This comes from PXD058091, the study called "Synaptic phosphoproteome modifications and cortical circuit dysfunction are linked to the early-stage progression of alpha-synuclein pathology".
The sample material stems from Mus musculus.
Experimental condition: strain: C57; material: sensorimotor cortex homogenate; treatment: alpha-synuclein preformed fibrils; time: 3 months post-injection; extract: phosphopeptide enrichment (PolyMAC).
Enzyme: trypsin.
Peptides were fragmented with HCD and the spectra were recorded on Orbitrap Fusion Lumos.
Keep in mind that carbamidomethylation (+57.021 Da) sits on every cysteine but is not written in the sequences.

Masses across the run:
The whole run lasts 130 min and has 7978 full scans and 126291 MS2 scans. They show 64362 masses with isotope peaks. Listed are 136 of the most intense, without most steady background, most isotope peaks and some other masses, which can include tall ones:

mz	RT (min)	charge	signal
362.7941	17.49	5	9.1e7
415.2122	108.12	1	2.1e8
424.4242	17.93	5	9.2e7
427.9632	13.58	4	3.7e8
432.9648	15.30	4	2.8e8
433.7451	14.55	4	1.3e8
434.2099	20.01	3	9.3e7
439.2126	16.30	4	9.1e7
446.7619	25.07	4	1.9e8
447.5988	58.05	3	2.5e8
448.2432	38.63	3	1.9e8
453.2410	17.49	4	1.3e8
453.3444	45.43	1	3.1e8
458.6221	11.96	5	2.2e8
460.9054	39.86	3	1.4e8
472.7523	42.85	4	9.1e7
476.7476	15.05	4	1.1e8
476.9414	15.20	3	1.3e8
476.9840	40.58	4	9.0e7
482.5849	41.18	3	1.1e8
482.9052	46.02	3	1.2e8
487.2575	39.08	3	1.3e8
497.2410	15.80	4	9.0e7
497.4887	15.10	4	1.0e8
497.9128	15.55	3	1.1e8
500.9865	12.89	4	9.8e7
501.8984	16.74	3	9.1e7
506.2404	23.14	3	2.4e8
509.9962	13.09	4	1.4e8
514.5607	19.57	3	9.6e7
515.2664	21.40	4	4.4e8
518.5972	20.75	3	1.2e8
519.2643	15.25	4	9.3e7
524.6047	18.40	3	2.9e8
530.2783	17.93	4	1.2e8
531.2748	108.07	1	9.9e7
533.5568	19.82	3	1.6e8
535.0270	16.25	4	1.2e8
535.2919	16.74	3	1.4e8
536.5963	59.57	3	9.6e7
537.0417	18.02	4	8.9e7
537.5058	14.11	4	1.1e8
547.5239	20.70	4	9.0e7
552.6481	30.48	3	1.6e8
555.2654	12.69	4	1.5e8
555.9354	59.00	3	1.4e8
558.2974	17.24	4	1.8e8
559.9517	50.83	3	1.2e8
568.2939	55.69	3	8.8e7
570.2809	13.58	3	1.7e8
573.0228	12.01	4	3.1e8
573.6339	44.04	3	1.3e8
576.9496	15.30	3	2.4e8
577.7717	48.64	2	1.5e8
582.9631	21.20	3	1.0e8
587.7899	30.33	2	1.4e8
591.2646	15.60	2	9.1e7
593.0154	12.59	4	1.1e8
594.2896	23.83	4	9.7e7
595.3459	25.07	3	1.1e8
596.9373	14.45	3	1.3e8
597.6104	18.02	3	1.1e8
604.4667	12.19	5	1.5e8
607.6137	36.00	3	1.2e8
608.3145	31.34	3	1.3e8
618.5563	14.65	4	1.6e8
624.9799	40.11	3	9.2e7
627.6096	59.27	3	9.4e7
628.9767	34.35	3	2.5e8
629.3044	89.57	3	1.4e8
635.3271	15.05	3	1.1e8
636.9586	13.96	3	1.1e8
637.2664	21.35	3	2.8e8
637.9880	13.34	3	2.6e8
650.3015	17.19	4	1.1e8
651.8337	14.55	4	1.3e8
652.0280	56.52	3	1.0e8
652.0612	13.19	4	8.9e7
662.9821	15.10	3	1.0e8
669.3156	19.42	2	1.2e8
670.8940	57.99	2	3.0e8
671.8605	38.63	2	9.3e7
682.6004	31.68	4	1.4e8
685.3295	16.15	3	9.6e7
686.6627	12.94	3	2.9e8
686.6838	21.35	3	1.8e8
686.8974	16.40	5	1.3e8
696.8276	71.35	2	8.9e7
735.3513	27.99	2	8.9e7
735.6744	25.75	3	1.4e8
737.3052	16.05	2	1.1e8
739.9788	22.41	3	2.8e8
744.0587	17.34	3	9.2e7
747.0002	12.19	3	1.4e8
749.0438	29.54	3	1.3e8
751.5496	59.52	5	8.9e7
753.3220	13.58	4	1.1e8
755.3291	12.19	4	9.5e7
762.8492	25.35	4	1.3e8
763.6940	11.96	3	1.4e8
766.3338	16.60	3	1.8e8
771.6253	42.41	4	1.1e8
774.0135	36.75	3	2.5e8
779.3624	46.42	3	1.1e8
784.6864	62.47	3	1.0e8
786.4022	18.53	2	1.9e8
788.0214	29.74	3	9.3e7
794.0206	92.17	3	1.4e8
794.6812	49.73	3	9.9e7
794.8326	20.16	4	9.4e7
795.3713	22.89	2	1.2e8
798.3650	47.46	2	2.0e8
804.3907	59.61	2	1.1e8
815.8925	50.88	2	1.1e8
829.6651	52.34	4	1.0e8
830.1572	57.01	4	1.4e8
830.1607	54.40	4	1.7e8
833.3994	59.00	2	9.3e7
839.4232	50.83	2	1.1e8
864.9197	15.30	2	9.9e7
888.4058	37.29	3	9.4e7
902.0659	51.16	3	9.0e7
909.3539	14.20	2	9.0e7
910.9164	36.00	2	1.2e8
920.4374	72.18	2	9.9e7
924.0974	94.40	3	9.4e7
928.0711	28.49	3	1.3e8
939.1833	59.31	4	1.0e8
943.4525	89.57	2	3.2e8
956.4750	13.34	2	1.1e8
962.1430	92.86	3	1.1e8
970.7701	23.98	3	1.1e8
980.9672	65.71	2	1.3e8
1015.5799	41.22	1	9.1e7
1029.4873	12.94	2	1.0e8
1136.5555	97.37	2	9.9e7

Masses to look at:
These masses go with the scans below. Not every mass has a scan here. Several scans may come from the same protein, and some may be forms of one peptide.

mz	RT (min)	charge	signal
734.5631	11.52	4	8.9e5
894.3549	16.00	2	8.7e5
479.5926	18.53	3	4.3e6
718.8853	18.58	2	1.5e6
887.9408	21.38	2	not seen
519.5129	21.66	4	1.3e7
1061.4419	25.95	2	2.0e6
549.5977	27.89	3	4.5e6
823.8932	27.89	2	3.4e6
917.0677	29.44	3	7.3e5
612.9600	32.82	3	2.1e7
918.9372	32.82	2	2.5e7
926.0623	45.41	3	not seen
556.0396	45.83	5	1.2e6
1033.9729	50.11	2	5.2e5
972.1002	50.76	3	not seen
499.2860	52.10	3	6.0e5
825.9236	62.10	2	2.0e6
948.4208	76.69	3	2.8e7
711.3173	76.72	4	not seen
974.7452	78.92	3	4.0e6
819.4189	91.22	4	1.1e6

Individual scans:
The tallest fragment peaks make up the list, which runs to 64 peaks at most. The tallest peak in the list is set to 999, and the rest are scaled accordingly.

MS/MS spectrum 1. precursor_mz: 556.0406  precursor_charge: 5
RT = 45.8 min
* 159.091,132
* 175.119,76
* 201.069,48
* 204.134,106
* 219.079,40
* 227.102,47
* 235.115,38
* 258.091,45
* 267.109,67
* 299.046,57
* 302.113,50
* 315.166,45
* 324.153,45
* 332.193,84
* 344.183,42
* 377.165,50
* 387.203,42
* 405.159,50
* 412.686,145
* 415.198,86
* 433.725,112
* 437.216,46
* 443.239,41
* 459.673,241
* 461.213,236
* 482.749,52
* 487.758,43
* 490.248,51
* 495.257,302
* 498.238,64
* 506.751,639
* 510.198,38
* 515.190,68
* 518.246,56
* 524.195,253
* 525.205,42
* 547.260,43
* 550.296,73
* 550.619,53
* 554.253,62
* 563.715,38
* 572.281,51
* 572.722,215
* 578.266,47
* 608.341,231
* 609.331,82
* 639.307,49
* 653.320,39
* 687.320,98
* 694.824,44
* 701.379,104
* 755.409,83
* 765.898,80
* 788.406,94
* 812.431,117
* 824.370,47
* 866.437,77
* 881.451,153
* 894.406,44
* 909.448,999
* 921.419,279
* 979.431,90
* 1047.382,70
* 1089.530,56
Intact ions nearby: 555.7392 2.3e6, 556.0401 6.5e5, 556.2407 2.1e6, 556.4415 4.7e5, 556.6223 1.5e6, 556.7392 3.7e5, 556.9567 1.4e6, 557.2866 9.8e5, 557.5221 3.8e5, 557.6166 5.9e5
Proposed sequence: HSYHDYDEPPEEGLWPHDEGGPGR
Posterior probability: 90%
Source protein: Protein bassoon (Bsn, O88737)
Ion assignments: y9 = 921.419, b8^2 = 524.195, b7^2 = 459.673, y9^2 = 461.213, b9^2 = 572.722, y8^2 = 412.686, Imm-W = 159.091, y1 = 175.119, b8 = 1047.382, b8-18^2 = 515.190, y10^2 = 554.253, y6 = 572.281, y12^2 = 639.307, y8 = 824.370, internal EPP = 324.153, y13-18^2 = 694.824, y5 = 443.239, b9-18^2 = 563.715

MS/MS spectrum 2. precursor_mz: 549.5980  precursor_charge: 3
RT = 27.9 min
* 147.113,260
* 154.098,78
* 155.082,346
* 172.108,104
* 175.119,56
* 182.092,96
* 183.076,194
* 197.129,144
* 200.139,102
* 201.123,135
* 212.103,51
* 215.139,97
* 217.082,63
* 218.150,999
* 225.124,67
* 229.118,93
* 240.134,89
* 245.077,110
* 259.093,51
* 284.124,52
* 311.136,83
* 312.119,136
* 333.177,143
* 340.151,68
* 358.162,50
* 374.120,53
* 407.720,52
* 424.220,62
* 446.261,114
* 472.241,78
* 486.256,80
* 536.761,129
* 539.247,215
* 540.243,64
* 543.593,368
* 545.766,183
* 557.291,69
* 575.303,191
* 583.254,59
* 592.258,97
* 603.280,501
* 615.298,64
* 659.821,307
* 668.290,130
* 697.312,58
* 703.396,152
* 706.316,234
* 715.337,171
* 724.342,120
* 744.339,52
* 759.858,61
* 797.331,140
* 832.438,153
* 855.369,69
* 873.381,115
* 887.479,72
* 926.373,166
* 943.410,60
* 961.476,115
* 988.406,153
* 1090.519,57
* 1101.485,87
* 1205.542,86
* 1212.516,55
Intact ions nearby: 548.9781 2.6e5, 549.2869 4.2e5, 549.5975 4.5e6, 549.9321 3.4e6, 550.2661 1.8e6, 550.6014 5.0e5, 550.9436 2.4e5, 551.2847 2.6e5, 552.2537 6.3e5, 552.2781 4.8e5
Proposed sequence: QAELDEEEKEIDAK
Posterior probability: 99%
Source protein: Protein bassoon (Bsn, O88737) (or a close relative)
Ion assignments: y2 = 218.150, y10^2 = 603.280, parent-18^3 = 543.593, y11^2 = 659.821, y1 = 147.113, b12-18^2 = 706.316, b5-18 = 539.247, b2-17 = 183.076, y5 = 575.303, y9^2 = 545.766, y12-18^2 = 715.337, b8-18 = 926.373, y7 = 832.438, y6 = 703.396, y3 = 333.177, b7-18 = 797.331, b3-17 = 312.119, y2-17 = 201.123, b6-18 = 668.290, y9-18^2 = 536.761, y12^2 = 724.342, y8 = 961.476, y4 = 446.261, internal DE = 245.077, a2 = 172.108, y2-18 = 200.139, b10-18^2 = 592.258, b2-18 = 182.092, internal LD = 229.118, y10 = 1205.542, b3-18 = 311.136, internal KEID = 486.256, y8-18^2 = 472.241, y5-18 = 557.291, internal ELD-18 = 340.151, internal DE-28 = 217.082, b4-18 = 424.220, y13^2 = 759.858, y9 = 1090.519, internal DEE = 374.120, y7-18^2 = 407.720, internal EE = 259.093, internal ELD = 358.162

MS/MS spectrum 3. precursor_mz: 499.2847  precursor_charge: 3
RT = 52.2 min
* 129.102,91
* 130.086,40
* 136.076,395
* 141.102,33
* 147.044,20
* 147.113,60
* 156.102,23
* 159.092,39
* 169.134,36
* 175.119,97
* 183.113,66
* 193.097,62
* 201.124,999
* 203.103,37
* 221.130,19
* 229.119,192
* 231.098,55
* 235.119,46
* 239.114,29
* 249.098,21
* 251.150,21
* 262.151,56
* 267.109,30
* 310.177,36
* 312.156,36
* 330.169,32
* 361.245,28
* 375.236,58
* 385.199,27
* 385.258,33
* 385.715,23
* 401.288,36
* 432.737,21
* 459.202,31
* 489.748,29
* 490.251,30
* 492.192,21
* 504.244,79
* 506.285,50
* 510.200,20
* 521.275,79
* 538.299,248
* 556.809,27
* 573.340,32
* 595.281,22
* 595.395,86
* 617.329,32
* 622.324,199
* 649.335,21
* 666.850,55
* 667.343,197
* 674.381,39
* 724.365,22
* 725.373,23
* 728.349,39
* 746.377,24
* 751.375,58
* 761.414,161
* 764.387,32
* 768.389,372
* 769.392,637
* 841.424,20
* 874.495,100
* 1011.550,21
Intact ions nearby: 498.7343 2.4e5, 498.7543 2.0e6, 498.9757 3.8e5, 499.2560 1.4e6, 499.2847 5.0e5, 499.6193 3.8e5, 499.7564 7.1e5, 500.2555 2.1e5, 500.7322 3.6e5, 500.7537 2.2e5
Proposed sequence: HPTDLLSHPLPLR
Posterior probability: 90%
Source protein: Protein bassoon (Bsn, O88737)
Ion assignments: y1 = 175.119, y5 = 595.395, b2 = 235.119, y3 = 385.258, b7 = 764.387, b7-18 = 746.377
Probably co-isolated: DLFTCTIK [z=2] - y1 = 147.113, b2 = 229.119, y3 = 361.245, y4 = 521.275, y5 = 622.324, y6 = 769.392

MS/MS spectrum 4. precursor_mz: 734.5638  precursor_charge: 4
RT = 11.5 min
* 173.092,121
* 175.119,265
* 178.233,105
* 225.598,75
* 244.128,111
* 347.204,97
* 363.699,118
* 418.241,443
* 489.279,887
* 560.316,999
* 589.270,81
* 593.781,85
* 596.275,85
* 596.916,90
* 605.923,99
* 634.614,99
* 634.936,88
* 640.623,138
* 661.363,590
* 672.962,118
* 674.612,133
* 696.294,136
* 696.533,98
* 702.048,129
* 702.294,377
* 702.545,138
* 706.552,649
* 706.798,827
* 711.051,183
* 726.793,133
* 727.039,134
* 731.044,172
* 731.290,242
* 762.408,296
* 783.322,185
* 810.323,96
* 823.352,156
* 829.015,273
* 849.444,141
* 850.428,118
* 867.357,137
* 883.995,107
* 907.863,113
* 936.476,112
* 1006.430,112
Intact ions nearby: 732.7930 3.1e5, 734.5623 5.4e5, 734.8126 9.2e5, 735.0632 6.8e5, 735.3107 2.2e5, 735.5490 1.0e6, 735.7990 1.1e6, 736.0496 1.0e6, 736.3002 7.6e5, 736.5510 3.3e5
Proposed sequence: none found

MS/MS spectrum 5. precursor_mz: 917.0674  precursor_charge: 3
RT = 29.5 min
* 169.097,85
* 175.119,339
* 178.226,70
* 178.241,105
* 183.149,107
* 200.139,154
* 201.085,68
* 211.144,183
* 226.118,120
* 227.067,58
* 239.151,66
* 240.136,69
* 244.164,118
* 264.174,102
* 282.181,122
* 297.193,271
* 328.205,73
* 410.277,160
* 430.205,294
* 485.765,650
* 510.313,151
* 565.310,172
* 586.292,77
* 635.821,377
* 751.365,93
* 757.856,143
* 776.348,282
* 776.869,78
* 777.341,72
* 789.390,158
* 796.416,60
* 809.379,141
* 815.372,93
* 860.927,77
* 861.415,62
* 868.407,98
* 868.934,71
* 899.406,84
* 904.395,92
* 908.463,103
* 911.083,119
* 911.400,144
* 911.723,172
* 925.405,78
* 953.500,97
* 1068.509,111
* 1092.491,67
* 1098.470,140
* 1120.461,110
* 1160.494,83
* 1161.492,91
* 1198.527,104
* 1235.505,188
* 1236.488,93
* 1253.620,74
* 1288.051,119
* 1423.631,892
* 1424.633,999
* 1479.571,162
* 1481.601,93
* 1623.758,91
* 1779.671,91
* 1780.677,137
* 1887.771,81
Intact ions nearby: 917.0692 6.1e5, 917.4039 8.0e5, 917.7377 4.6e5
Proposed sequence: RSADCSVQTDDEDNADWEQPVRR
Posterior probability: 90%
Source protein: Protein bassoon (Bsn, O88737)
Ion assignments: y7^2 = 485.765, y10^2 = 635.821, y1 = 175.119, b4 = 430.205, b7 = 776.348, b11 = 1235.505, b13 = 1479.571, y4-17 = 510.313, parent-17^3 = 911.400, y12^2 = 757.856, b16 M+1 = 1780.677, b22^2 = 1288.051, y8-17 = 1068.509, b10 = 1120.461, y4^2 = 264.174, y7-17 = 953.500, y13^2 = 815.372, b8 = 904.395, b16 = 1779.671, y19^2 = 1160.494, y10-17 = 1253.620, y5^2 = 328.205

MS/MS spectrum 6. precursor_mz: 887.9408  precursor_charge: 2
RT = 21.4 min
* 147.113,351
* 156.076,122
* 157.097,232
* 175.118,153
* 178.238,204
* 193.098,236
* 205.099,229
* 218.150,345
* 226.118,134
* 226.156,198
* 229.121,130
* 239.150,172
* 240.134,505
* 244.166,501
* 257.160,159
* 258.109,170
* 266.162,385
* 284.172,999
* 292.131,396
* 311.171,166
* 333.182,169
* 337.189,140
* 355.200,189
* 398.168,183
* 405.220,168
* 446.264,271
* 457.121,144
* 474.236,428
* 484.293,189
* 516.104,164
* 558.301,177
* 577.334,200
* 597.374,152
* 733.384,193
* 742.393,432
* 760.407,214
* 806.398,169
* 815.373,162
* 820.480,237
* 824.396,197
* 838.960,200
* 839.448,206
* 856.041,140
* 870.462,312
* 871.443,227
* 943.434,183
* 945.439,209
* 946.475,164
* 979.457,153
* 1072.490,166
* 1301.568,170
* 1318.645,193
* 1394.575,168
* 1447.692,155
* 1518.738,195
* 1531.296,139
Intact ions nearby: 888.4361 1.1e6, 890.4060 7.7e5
Compared with scan 2, this peptide measures about 128.09 Da heavier. Shared peaks include scan 2's y1, y2, y3 and y4.
Proposed sequence: KQAELDEEEKEIDAK
Posterior probability: 99%
Source protein: Protein bassoon (Bsn, O88737) (or a close relative)
Ion assignments: b2-17 = 240.134, y1 = 147.113, y2 = 218.150, y4 = 446.264, y13 = 1518.738, y11 = 1318.645, b8 = 943.434, b2-18 = 239.150, y3 = 333.182, b9 = 1072.490, b3-17 = 311.171, y14-17^2 = 815.373, b2 = 257.160, y12 = 1447.692

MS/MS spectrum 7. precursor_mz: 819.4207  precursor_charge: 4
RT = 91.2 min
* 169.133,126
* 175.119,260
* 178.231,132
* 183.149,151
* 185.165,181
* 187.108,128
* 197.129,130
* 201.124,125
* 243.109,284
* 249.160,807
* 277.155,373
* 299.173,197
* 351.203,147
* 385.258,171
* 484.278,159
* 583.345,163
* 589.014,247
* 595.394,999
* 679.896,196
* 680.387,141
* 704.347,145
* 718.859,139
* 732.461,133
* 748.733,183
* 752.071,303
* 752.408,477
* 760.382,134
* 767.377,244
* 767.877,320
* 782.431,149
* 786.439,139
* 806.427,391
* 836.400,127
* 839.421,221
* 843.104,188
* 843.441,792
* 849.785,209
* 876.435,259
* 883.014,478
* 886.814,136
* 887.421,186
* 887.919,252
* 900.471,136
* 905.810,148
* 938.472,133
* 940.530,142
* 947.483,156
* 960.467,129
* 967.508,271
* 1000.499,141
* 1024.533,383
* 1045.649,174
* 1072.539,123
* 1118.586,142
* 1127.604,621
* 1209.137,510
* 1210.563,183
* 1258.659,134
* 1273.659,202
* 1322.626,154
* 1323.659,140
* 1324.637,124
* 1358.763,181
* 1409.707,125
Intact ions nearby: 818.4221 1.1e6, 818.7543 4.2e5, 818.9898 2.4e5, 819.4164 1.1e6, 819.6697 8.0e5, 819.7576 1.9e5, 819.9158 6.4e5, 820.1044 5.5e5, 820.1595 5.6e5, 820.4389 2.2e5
Relative to scan 3, this peptide measures about 1778.82 Da heavier. Shared peaks include scan 3's y1, y3 and y5.
Proposed sequence: YLGQGLQYGS[Phospho]FTDLRHPTDLLSHPLPLR
Posterior probability: 75%
Other contenders: YLGQGLQYGSFT[Phospho]DLRHPTDLLSHPLPLR - 15%
Source protein: Protein bassoon (Bsn, O88737)
Ion assignments (first sequence): y5 = 595.394, a2 = 249.160, y20-98^2 = 1127.604, y21-98^2 = 1209.137, y15^2 = 883.014, b2 = 277.155, internal GQG = 243.109, y1 = 175.119, y15^3 = 589.014, internal LGQ = 299.173, y12^2 = 679.896, y12 = 1358.763, y9 = 1045.649, y3 = 385.258, y16^2 = 940.530, y6 = 732.461, y24^3 = 938.472

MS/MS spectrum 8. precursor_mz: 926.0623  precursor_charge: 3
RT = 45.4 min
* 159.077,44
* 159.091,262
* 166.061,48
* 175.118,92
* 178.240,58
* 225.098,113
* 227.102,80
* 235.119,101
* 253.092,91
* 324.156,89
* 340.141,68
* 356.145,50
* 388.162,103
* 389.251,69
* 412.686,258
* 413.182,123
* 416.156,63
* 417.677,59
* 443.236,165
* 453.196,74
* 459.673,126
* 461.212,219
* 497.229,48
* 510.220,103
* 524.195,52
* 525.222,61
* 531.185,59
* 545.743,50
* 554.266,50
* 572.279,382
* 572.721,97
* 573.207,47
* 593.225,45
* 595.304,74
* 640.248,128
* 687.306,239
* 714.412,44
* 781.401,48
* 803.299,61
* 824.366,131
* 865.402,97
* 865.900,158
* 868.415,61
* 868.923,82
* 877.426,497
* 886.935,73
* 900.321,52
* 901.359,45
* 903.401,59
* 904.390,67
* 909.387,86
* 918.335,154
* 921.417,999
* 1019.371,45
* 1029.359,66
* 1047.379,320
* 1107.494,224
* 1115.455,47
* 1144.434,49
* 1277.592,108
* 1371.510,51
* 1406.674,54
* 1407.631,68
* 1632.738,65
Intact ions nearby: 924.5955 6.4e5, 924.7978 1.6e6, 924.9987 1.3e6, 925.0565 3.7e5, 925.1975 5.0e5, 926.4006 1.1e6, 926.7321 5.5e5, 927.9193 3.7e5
Same neutral mass as scan 1, in a different charge state and at about the same time. Recurring here: scan 1's b9^2, y1, y5, y6, y8, y8^2, y9 and y9^2.
Proposed sequence: HSYHDYDEPPEEGLWPHDEGGPGR
Posterior probability: 99%
Source protein: Protein bassoon (Bsn, O88737)
Ion assignments: y9 = 921.417, y6 = 572.279, b8 = 1047.379, Imm-W = 159.091, y8^2 = 412.686, y7 = 687.306, y10 = 1107.494, y9^2 = 461.212, y5 = 443.236, y16^2 M+1 = 865.900, b7 = 918.335, y8 = 824.366, b5 = 640.248, b7^2 = 459.673, b2 = 225.098, y12 = 1277.592, b3 = 388.162, internal PPEEG = 510.220, internal PH = 235.119, y16^2 = 865.402, b9^2 = 572.721, y1 = 175.118, internal HD = 253.092, internal EPP = 324.156, internal EP = 227.102, internal EPPE = 453.196, y9-17 = 904.390, b8-18 = 1029.359, y15 = 1632.738, internal YHD = 416.156, b4 = 525.222, y9-18 = 903.401, internal HDYD = 531.185, b8^2 = 524.195, b7-18 = 900.321, internal PEE = 356.145, y10-17^2 = 545.743, y6-18 = 554.266, b9 = 1144.434, a4 = 497.229

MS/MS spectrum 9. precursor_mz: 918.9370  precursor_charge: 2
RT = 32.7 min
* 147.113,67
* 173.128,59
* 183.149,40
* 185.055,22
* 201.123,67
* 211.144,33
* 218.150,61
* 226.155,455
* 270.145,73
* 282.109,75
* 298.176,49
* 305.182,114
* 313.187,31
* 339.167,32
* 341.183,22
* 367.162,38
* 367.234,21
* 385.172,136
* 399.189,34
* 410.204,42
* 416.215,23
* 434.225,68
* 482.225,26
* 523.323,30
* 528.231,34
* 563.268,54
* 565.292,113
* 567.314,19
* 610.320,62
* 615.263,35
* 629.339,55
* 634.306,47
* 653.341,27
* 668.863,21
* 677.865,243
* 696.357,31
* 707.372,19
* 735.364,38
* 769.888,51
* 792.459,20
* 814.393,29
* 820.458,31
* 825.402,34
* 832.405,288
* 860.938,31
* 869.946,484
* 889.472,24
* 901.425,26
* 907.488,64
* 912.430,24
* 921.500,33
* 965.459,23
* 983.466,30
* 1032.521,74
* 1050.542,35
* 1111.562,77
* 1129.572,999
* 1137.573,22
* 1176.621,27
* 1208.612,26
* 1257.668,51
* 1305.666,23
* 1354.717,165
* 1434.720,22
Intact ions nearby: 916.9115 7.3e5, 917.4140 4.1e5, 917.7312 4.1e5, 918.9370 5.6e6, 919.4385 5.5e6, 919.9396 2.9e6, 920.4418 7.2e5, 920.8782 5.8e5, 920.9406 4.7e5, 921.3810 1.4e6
Proposed sequence: SLS[Phospho]DPKPLSPTAEESAK
Posterior probability: 99%
Source protein: Protein bassoon (Bsn, O88737)
Ion assignments: y11 = 1129.572, parent-98^2 = 869.946, internal PK = 226.155, y8 = 832.405, y13^2 = 677.865, y13 = 1354.717, b4-98 = 385.172, y3 = 305.182, y11^2 = 565.292, y11-18 = 1111.562, y10 = 1032.521, b3-98 = 270.145, y4 = 434.225, b2 = 201.123, y1 = 147.113, b9-98 = 907.488, b6-98 = 610.320, y2 = 218.150, a2 = 173.128, y12^2 = 629.339, y5 = 563.268, y15-98^2 = 769.888, y12 = 1257.668, internal PLS = 298.176, y6 = 634.306, internal PL-28 = 183.149, internal PTAEES = 615.263, internal PTAE = 399.189, internal PTAEE = 528.231, internal PL = 211.144, b8-98 = 820.458, internal PKPLS = 523.323, y8-18 = 814.393, b13-98^2 = 653.341, b12-98 = 1176.621, b5-98 = 482.225, y9-18 = 901.425, b13-98 = 1305.666, y4-18 = 416.215, internal DPK = 341.183, b14-98 = 1434.720, y13-18^2 = 668.863, b7-98 = 707.372, internal PLSPTA = 567.314

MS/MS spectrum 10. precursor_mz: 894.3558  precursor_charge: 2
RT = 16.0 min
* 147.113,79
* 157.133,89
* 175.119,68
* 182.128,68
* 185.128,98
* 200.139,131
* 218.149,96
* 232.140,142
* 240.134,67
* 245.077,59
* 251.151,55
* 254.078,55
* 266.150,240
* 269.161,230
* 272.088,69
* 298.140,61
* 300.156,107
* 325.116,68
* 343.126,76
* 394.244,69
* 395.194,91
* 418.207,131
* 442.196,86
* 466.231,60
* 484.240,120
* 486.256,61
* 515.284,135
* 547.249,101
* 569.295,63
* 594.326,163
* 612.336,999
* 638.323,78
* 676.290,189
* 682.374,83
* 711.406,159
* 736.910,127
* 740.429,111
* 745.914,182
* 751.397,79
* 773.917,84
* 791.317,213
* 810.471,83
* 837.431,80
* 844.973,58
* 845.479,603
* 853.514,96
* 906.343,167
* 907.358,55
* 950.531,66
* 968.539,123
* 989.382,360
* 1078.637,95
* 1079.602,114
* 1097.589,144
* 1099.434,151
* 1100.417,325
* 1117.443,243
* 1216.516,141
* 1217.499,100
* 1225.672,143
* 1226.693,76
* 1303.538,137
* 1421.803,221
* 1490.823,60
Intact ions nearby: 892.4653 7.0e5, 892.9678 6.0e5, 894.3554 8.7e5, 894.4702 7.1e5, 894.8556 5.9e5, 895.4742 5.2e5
Proposed sequence: IADSSVQT[Phospho]DDEEGEGR
Posterior probability: 99%
Source protein: Protein bassoon (Bsn, O88737)
Ion assignments: y9-98 = 989.382, y10-98 = 1117.443, y7 = 791.317, y6 = 676.290, y8 = 906.343, y2 = 232.140, y11-98 = 1216.516, y12-98 = 1303.538, y4 = 418.207, b3 = 300.156, y5 = 547.249, b2 = 185.128, a2 = 157.133, y1 = 175.119

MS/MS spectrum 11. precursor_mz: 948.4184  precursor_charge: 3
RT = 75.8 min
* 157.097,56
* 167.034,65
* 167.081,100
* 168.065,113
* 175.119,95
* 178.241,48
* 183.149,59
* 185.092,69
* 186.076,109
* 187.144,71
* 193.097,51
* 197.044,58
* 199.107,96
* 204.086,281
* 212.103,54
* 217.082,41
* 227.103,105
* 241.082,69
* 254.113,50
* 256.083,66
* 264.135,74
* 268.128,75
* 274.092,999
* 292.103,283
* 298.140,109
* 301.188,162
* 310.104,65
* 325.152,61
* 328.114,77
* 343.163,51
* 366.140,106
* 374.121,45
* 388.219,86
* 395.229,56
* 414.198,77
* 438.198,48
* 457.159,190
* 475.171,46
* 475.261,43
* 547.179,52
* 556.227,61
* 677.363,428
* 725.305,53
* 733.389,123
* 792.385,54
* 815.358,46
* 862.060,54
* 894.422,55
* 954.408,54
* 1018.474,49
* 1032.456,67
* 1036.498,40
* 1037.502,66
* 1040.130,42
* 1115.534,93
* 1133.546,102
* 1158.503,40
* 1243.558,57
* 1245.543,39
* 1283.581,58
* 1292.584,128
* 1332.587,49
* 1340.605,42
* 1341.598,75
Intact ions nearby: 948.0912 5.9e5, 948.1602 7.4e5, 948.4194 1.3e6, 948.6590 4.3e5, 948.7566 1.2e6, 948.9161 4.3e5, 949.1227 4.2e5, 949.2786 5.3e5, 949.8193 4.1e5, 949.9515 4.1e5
Proposed sequence: GYSY[Phospho]FTGSSPPLSPSTPSESPTFSPGK via the M+1 peak
Posterior probability: 10%
Other contenders: GY[Phospho]SYFTGSSPPLSPSTPSESPTFSPGK via the M+1 peak - 10%; GYSYFTGSSPPLS[Phospho]PSTPSESPTFSPGK via the M+1 peak - 10%; GYSYFTGSSPPLSPST[Phospho]PSESPTFSPGK via the M+1 peak - 10%
Source protein: Protein bassoon (Bsn, O88737), if the peptide is right
Ion assignments (first sequence): y3 = 301.188, y7 = 733.389, y11 = 1133.546, y11-18 = 1115.534, y4 = 388.219, y10 M+1 = 1037.502, a2 = 193.097, y10 = 1036.498

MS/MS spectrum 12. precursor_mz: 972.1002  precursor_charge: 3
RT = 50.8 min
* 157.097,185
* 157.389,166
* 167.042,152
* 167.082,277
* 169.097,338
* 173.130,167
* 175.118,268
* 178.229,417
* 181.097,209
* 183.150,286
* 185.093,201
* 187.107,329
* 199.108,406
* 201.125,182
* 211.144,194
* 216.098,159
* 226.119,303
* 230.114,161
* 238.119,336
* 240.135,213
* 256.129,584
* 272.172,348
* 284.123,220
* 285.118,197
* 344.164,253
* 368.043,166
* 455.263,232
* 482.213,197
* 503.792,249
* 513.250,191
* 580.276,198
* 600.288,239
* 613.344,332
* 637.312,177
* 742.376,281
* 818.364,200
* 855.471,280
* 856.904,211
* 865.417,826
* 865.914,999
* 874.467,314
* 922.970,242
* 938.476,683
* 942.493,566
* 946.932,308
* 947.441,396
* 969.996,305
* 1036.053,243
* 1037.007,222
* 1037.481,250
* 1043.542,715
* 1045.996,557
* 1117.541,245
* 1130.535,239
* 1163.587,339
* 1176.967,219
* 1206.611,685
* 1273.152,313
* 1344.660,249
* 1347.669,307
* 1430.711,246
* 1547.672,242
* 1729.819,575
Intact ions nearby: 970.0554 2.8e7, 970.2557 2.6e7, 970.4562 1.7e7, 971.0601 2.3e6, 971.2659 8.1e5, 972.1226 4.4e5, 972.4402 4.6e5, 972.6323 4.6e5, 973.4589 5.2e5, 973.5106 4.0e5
Proposed sequence: SSVSQS[Phospho]PAPTYPSDSHYTSLEQNVPR
Posterior probability: 65%
Other contenders: S[Phospho]SVSQSPAPTYPSDSHYTSLEQNVPR - 10%; SS[Phospho]VSQSPAPTYPSDSHYTSLEQNVPR - 10%; SSVS[Phospho]QSPAPTYPSDSHYTSLEQNVPR - 5%
Source protein: Protein bassoon (Bsn, O88737)
Ion assignments (first sequence): y15^2 M+1 = 865.914, y15^2 = 865.417, y9 = 1043.542, y10 = 1206.611, b3-18 = 256.129, y15 = 1729.819, y8 = 942.493, y18^2 = 1045.996, y16^2 M+1 = 947.441, y2 = 272.172, y5 = 613.344, y16^2 = 946.932, y6 = 742.376, y7 = 855.471, y1 = 175.118, y18-17^2 = 1037.481, y12 = 1430.711, y18-18^2 = 1037.007, y15-17^2 = 856.904

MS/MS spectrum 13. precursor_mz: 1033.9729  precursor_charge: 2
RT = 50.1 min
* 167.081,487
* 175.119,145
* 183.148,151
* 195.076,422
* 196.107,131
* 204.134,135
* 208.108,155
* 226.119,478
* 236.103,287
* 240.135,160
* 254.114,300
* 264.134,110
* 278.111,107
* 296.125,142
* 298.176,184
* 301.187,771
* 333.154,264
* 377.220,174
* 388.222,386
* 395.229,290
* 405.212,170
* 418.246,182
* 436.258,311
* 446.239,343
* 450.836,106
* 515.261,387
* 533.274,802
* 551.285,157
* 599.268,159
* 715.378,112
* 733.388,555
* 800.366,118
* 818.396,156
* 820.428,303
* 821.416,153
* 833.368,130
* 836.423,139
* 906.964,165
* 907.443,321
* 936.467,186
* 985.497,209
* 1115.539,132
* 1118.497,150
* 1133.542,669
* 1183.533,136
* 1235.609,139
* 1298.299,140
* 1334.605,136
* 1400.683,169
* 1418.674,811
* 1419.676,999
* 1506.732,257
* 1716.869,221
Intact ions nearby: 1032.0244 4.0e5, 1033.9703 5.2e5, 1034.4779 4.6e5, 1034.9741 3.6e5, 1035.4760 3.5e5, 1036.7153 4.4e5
Proposed sequence: SSPPLS[Phospho]PSTPSESPTFSPGK
Posterior probability: 50%
Other contenders: SS[Phospho]PPLSPSTPSESPTFSPGK - 25%; S[Phospho]SPPLSPSTPSESPTFSPGK - 15%
Source protein: Protein bassoon (Bsn, O88737)
Ion assignments (first sequence): y14 M+1 = 1419.676, y14 = 1418.674, y3 = 301.187, y11 = 1133.542, y7 = 733.388, y4 = 388.222, y8 = 820.428, b3-18 = 254.114, internal SPPL = 395.229, y14-18 = 1400.683, internal PSTPSE = 599.268, b6-98 = 551.285, b11 = 1118.497, b9-98 = 836.423, y2 = 204.134, y11-18 = 1115.539, y7-18 = 715.378

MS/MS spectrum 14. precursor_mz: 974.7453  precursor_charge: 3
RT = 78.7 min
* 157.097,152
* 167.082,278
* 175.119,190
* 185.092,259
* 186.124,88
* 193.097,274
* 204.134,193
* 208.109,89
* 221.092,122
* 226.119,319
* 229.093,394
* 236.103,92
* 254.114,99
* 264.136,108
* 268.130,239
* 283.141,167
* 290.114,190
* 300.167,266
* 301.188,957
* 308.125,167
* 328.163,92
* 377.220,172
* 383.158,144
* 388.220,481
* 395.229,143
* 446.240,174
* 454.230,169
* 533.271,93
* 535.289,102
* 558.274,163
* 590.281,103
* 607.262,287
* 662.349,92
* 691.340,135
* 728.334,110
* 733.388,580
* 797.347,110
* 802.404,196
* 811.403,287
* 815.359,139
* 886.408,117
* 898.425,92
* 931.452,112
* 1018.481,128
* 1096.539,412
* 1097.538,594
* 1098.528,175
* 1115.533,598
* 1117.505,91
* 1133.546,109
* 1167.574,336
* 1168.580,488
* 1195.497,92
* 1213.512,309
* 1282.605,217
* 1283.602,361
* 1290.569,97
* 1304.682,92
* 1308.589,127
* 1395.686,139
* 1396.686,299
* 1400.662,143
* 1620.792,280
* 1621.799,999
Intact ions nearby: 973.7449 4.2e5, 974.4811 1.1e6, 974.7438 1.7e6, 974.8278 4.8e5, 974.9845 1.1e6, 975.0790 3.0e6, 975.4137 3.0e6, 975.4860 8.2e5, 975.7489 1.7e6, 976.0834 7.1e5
Proposed sequence: GYSYFTGSS[Phospho]PPLSPSTPSES[Phospho]PTFSPGK
Posterior probability: 40%
Other contenders: GYSYFTGSSPPLS[Phospho]PSTPSES[Phospho]PTFSPGK - 25%; GYSYFTGS[Phospho]SPPLSPSTPSES[Phospho]PTFSPGK - 15%; GYSYFT[Phospho]GSSPPLSPSTPSES[Phospho]PTFSPGK - 15%
Source protein: Protein bassoon (Bsn, O88737)
Ion assignments (first sequence): y3 = 301.188, y11-98 = 1115.533, y7 = 733.388, y4 = 388.220, y11 = 1213.512, y11^2 = 607.262, a2 = 193.097, y8-98 = 802.404, y2 = 204.134, b3-18 = 290.114, b3 = 308.125, y11-98^2 = 558.274, y14-98 = 1400.662, internal PPLS = 395.229, y10-98 = 1018.481, b2 = 221.092, y9-98 = 931.452, y5 = 535.289, y11-18 = 1195.497, y2-18 = 186.124
Probably co-isolated: GGNVPQLDAPISQFYADR [z=2] - y1 = 175.119, b3 = 229.093, b4 = 328.163, y7 = 886.408, y9 = 1096.539, y10 = 1167.574, y11 = 1282.605, y12 = 1395.686

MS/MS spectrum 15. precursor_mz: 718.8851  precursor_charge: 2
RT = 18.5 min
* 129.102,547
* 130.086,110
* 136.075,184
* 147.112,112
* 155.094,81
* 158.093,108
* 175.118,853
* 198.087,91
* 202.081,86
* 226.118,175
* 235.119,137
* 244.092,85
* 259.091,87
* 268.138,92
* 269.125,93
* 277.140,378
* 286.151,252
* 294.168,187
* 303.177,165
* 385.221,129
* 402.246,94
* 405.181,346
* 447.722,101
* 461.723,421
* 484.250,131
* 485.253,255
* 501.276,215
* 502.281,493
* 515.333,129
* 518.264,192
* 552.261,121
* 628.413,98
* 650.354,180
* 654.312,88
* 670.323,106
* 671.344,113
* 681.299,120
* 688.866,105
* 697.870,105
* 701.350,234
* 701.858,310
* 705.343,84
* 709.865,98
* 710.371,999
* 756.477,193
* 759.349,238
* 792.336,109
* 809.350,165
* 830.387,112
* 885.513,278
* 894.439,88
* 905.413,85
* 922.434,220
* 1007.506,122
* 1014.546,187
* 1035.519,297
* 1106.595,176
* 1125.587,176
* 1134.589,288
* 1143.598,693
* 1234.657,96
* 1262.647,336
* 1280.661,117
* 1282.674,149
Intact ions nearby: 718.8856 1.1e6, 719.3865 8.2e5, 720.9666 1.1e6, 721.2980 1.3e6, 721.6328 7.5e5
Proposed sequence: HREEEQLLVQR
Posterior probability: 99%
Source protein: Protein bassoon (Bsn, O88737)
Ion assignments: parent-17^2 = 710.371, y1 = 175.118, y9 = 1143.598, b7^2 = 461.723, b2-17 = 277.140, b6^2 = 405.181, b10 = 1262.647, b8 = 1035.519, b9 = 1134.589, y7 = 885.513, y2-17 = 286.151, b7 = 922.434, y6 = 756.477, b8^2 = 518.264, y8 = 1014.546, b2 = 294.168, y10^2 = 650.354, a9 = 1106.595, y9-18 = 1125.587, b6 = 809.350, y2 = 303.177, y10-17 = 1282.674, y3-17 = 385.221, y4 = 515.333, b5 = 681.299, b6-17 = 792.336, y1-17 = 158.093, y5 = 628.413, a10 = 1234.657, y3 = 402.246, a7 = 894.439, internal EE = 259.091, b7-17 = 905.413

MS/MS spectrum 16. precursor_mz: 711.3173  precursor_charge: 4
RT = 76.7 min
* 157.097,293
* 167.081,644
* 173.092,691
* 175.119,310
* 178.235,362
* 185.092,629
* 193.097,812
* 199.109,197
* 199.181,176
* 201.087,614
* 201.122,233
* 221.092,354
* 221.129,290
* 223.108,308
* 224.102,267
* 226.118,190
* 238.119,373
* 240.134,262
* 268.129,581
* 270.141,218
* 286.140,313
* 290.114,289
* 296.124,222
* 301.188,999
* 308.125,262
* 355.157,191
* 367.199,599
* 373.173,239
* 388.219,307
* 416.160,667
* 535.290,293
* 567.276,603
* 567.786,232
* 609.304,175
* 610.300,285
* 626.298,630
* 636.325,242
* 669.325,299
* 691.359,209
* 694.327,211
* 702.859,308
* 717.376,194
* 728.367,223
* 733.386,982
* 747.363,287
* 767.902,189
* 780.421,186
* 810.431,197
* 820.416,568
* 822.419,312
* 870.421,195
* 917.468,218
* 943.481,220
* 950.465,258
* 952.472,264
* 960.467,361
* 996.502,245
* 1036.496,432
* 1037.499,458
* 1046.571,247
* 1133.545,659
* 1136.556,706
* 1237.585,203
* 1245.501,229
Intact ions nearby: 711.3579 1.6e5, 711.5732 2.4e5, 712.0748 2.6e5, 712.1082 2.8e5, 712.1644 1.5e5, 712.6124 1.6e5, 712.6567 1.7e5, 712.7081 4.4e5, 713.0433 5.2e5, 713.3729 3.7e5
Proposed sequence: GYSYFTGSS[Phospho]PPLSPSTPSESPTFSPGK
Posterior probability: 30%
Other contenders: GYSYFTGSSPPLS[Phospho]PSTPSESPTFSPGK - 25%; GYSYFT[Phospho]GSSPPLSPSTPSESPTFSPGK - 10%; GYSYFTGS[Phospho]SPPLSPSTPSESPTFSPGK - 10%
Source protein: Protein bassoon (Bsn, O88737), if the peptide is right
Ion assignments (first sequence): y3 = 301.188, y7 = 733.386, a2 = 193.097, y11 = 1133.545, y11^2 = 567.276, y7^2 = 367.199, internal PST-18 = 268.129, y8 = 820.416, y10 M+1 = 1037.499, y10 = 1036.496, b2 = 221.092, internal PST = 286.140, y4 = 388.219, y5 = 535.290, b3-18 = 290.114, b3 = 308.125, internal SPST = 373.173

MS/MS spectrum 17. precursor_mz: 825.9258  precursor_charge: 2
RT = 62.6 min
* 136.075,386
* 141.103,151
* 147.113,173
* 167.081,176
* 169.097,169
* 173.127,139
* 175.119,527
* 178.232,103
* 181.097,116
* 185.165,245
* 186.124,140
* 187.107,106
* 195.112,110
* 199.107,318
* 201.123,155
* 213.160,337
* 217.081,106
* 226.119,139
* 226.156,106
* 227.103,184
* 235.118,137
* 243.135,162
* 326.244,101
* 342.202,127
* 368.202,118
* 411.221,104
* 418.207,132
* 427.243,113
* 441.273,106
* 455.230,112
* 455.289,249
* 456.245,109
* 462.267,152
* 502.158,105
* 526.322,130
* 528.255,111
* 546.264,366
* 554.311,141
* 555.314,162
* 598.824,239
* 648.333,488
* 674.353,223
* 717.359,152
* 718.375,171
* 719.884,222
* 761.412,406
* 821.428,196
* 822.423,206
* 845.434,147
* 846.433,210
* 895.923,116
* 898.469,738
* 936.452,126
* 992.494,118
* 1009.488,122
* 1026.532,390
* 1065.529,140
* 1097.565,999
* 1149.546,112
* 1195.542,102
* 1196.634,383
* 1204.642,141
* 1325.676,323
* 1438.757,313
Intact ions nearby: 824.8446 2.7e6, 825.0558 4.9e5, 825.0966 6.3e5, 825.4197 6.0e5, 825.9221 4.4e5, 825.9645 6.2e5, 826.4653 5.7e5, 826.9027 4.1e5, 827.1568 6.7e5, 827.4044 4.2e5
Proposed sequence: unidentified
A peptide near this m/z would explain some peaks: LVLEVAQHLGESTVR [z=2] - y1 = 175.119, b2 = 213.160, b3 = 326.244, b4 = 455.289, y4 = 462.267, y6 = 648.333, y7 = 761.412, y8 = 898.469, y9 = 1026.532, y10 = 1097.565, y11 = 1196.634, y12 = 1325.676, y13 = 1438.757

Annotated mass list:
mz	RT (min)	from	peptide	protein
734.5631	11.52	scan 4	unknown	-
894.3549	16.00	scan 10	IADSSVQT[Phospho]DDEEGEGR	Bsn
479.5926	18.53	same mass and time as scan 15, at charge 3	HREEEQLLVQR	Bsn
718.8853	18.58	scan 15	HREEEQLLVQR	Bsn
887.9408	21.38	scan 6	KQAELDEEEKEIDAK	Bsn (or a close relative)
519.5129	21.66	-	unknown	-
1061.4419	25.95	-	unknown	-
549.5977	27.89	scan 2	QAELDEEEKEIDAK	Bsn (or a close relative)
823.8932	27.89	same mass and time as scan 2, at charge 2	QAELDEEEKEIDAK	Bsn (or a close relative)
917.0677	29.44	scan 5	RSADCSVQTDDEDNADWEQPVRR	Bsn
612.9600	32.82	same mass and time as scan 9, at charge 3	SLS[Phospho]DPKPLSPTAEESAK	Bsn
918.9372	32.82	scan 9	SLS[Phospho]DPKPLSPTAEESAK	Bsn
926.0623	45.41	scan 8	HSYHDYDEPPEEGLWPHDEGGPGR	Bsn
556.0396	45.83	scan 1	HSYHDYDEPPEEGLWPHDEGGPGR	Bsn
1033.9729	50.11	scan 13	SSPPLS[Phospho]PSTPSESPTFSPGK (site uncertain)	Bsn
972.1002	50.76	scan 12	SSVSQS[Phospho]PAPTYPSDSHYTSLEQNVPR (site uncertain)	Bsn
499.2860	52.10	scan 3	HPTDLLSHPLPLR	Bsn
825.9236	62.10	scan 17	unknown	-
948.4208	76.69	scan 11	GYSY[Phospho]FTGSSPPLSPSTPSESPTFSPGK via the M+1 peak (only a guess)	Bsn, if the peptide is right
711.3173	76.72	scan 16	GYSYFTGSS[Phospho]PPLSPSTPSESPTFSPGK (only a guess)	Bsn, if the peptide is right
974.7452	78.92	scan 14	GYSYFTGSS[Phospho]PPLSPSTPSES[Phospho]PTFSPGK (site uncertain)	Bsn
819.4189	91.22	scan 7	YLGQGLQYGS[Phospho]FTDLRHPTDLLSHPLPLR (site uncertain)	Bsn

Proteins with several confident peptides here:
- Scans 1, 2, 3, 5, 6, 7, 8, 9, 10, 12, 13, 14 and 15: 12 peptides of Protein bassoon (Bsn, O88737). These scans cover residues 1474-1500, 2037-2064, 2412-2422, 2588-2603, 2614-2636, 2858-2874, 2970-2984, 3213-3238 and 3623-3646 of its 3942 residues. 2 of the peptides could also come from a close relative. Scans 11 and 16 may belong here too.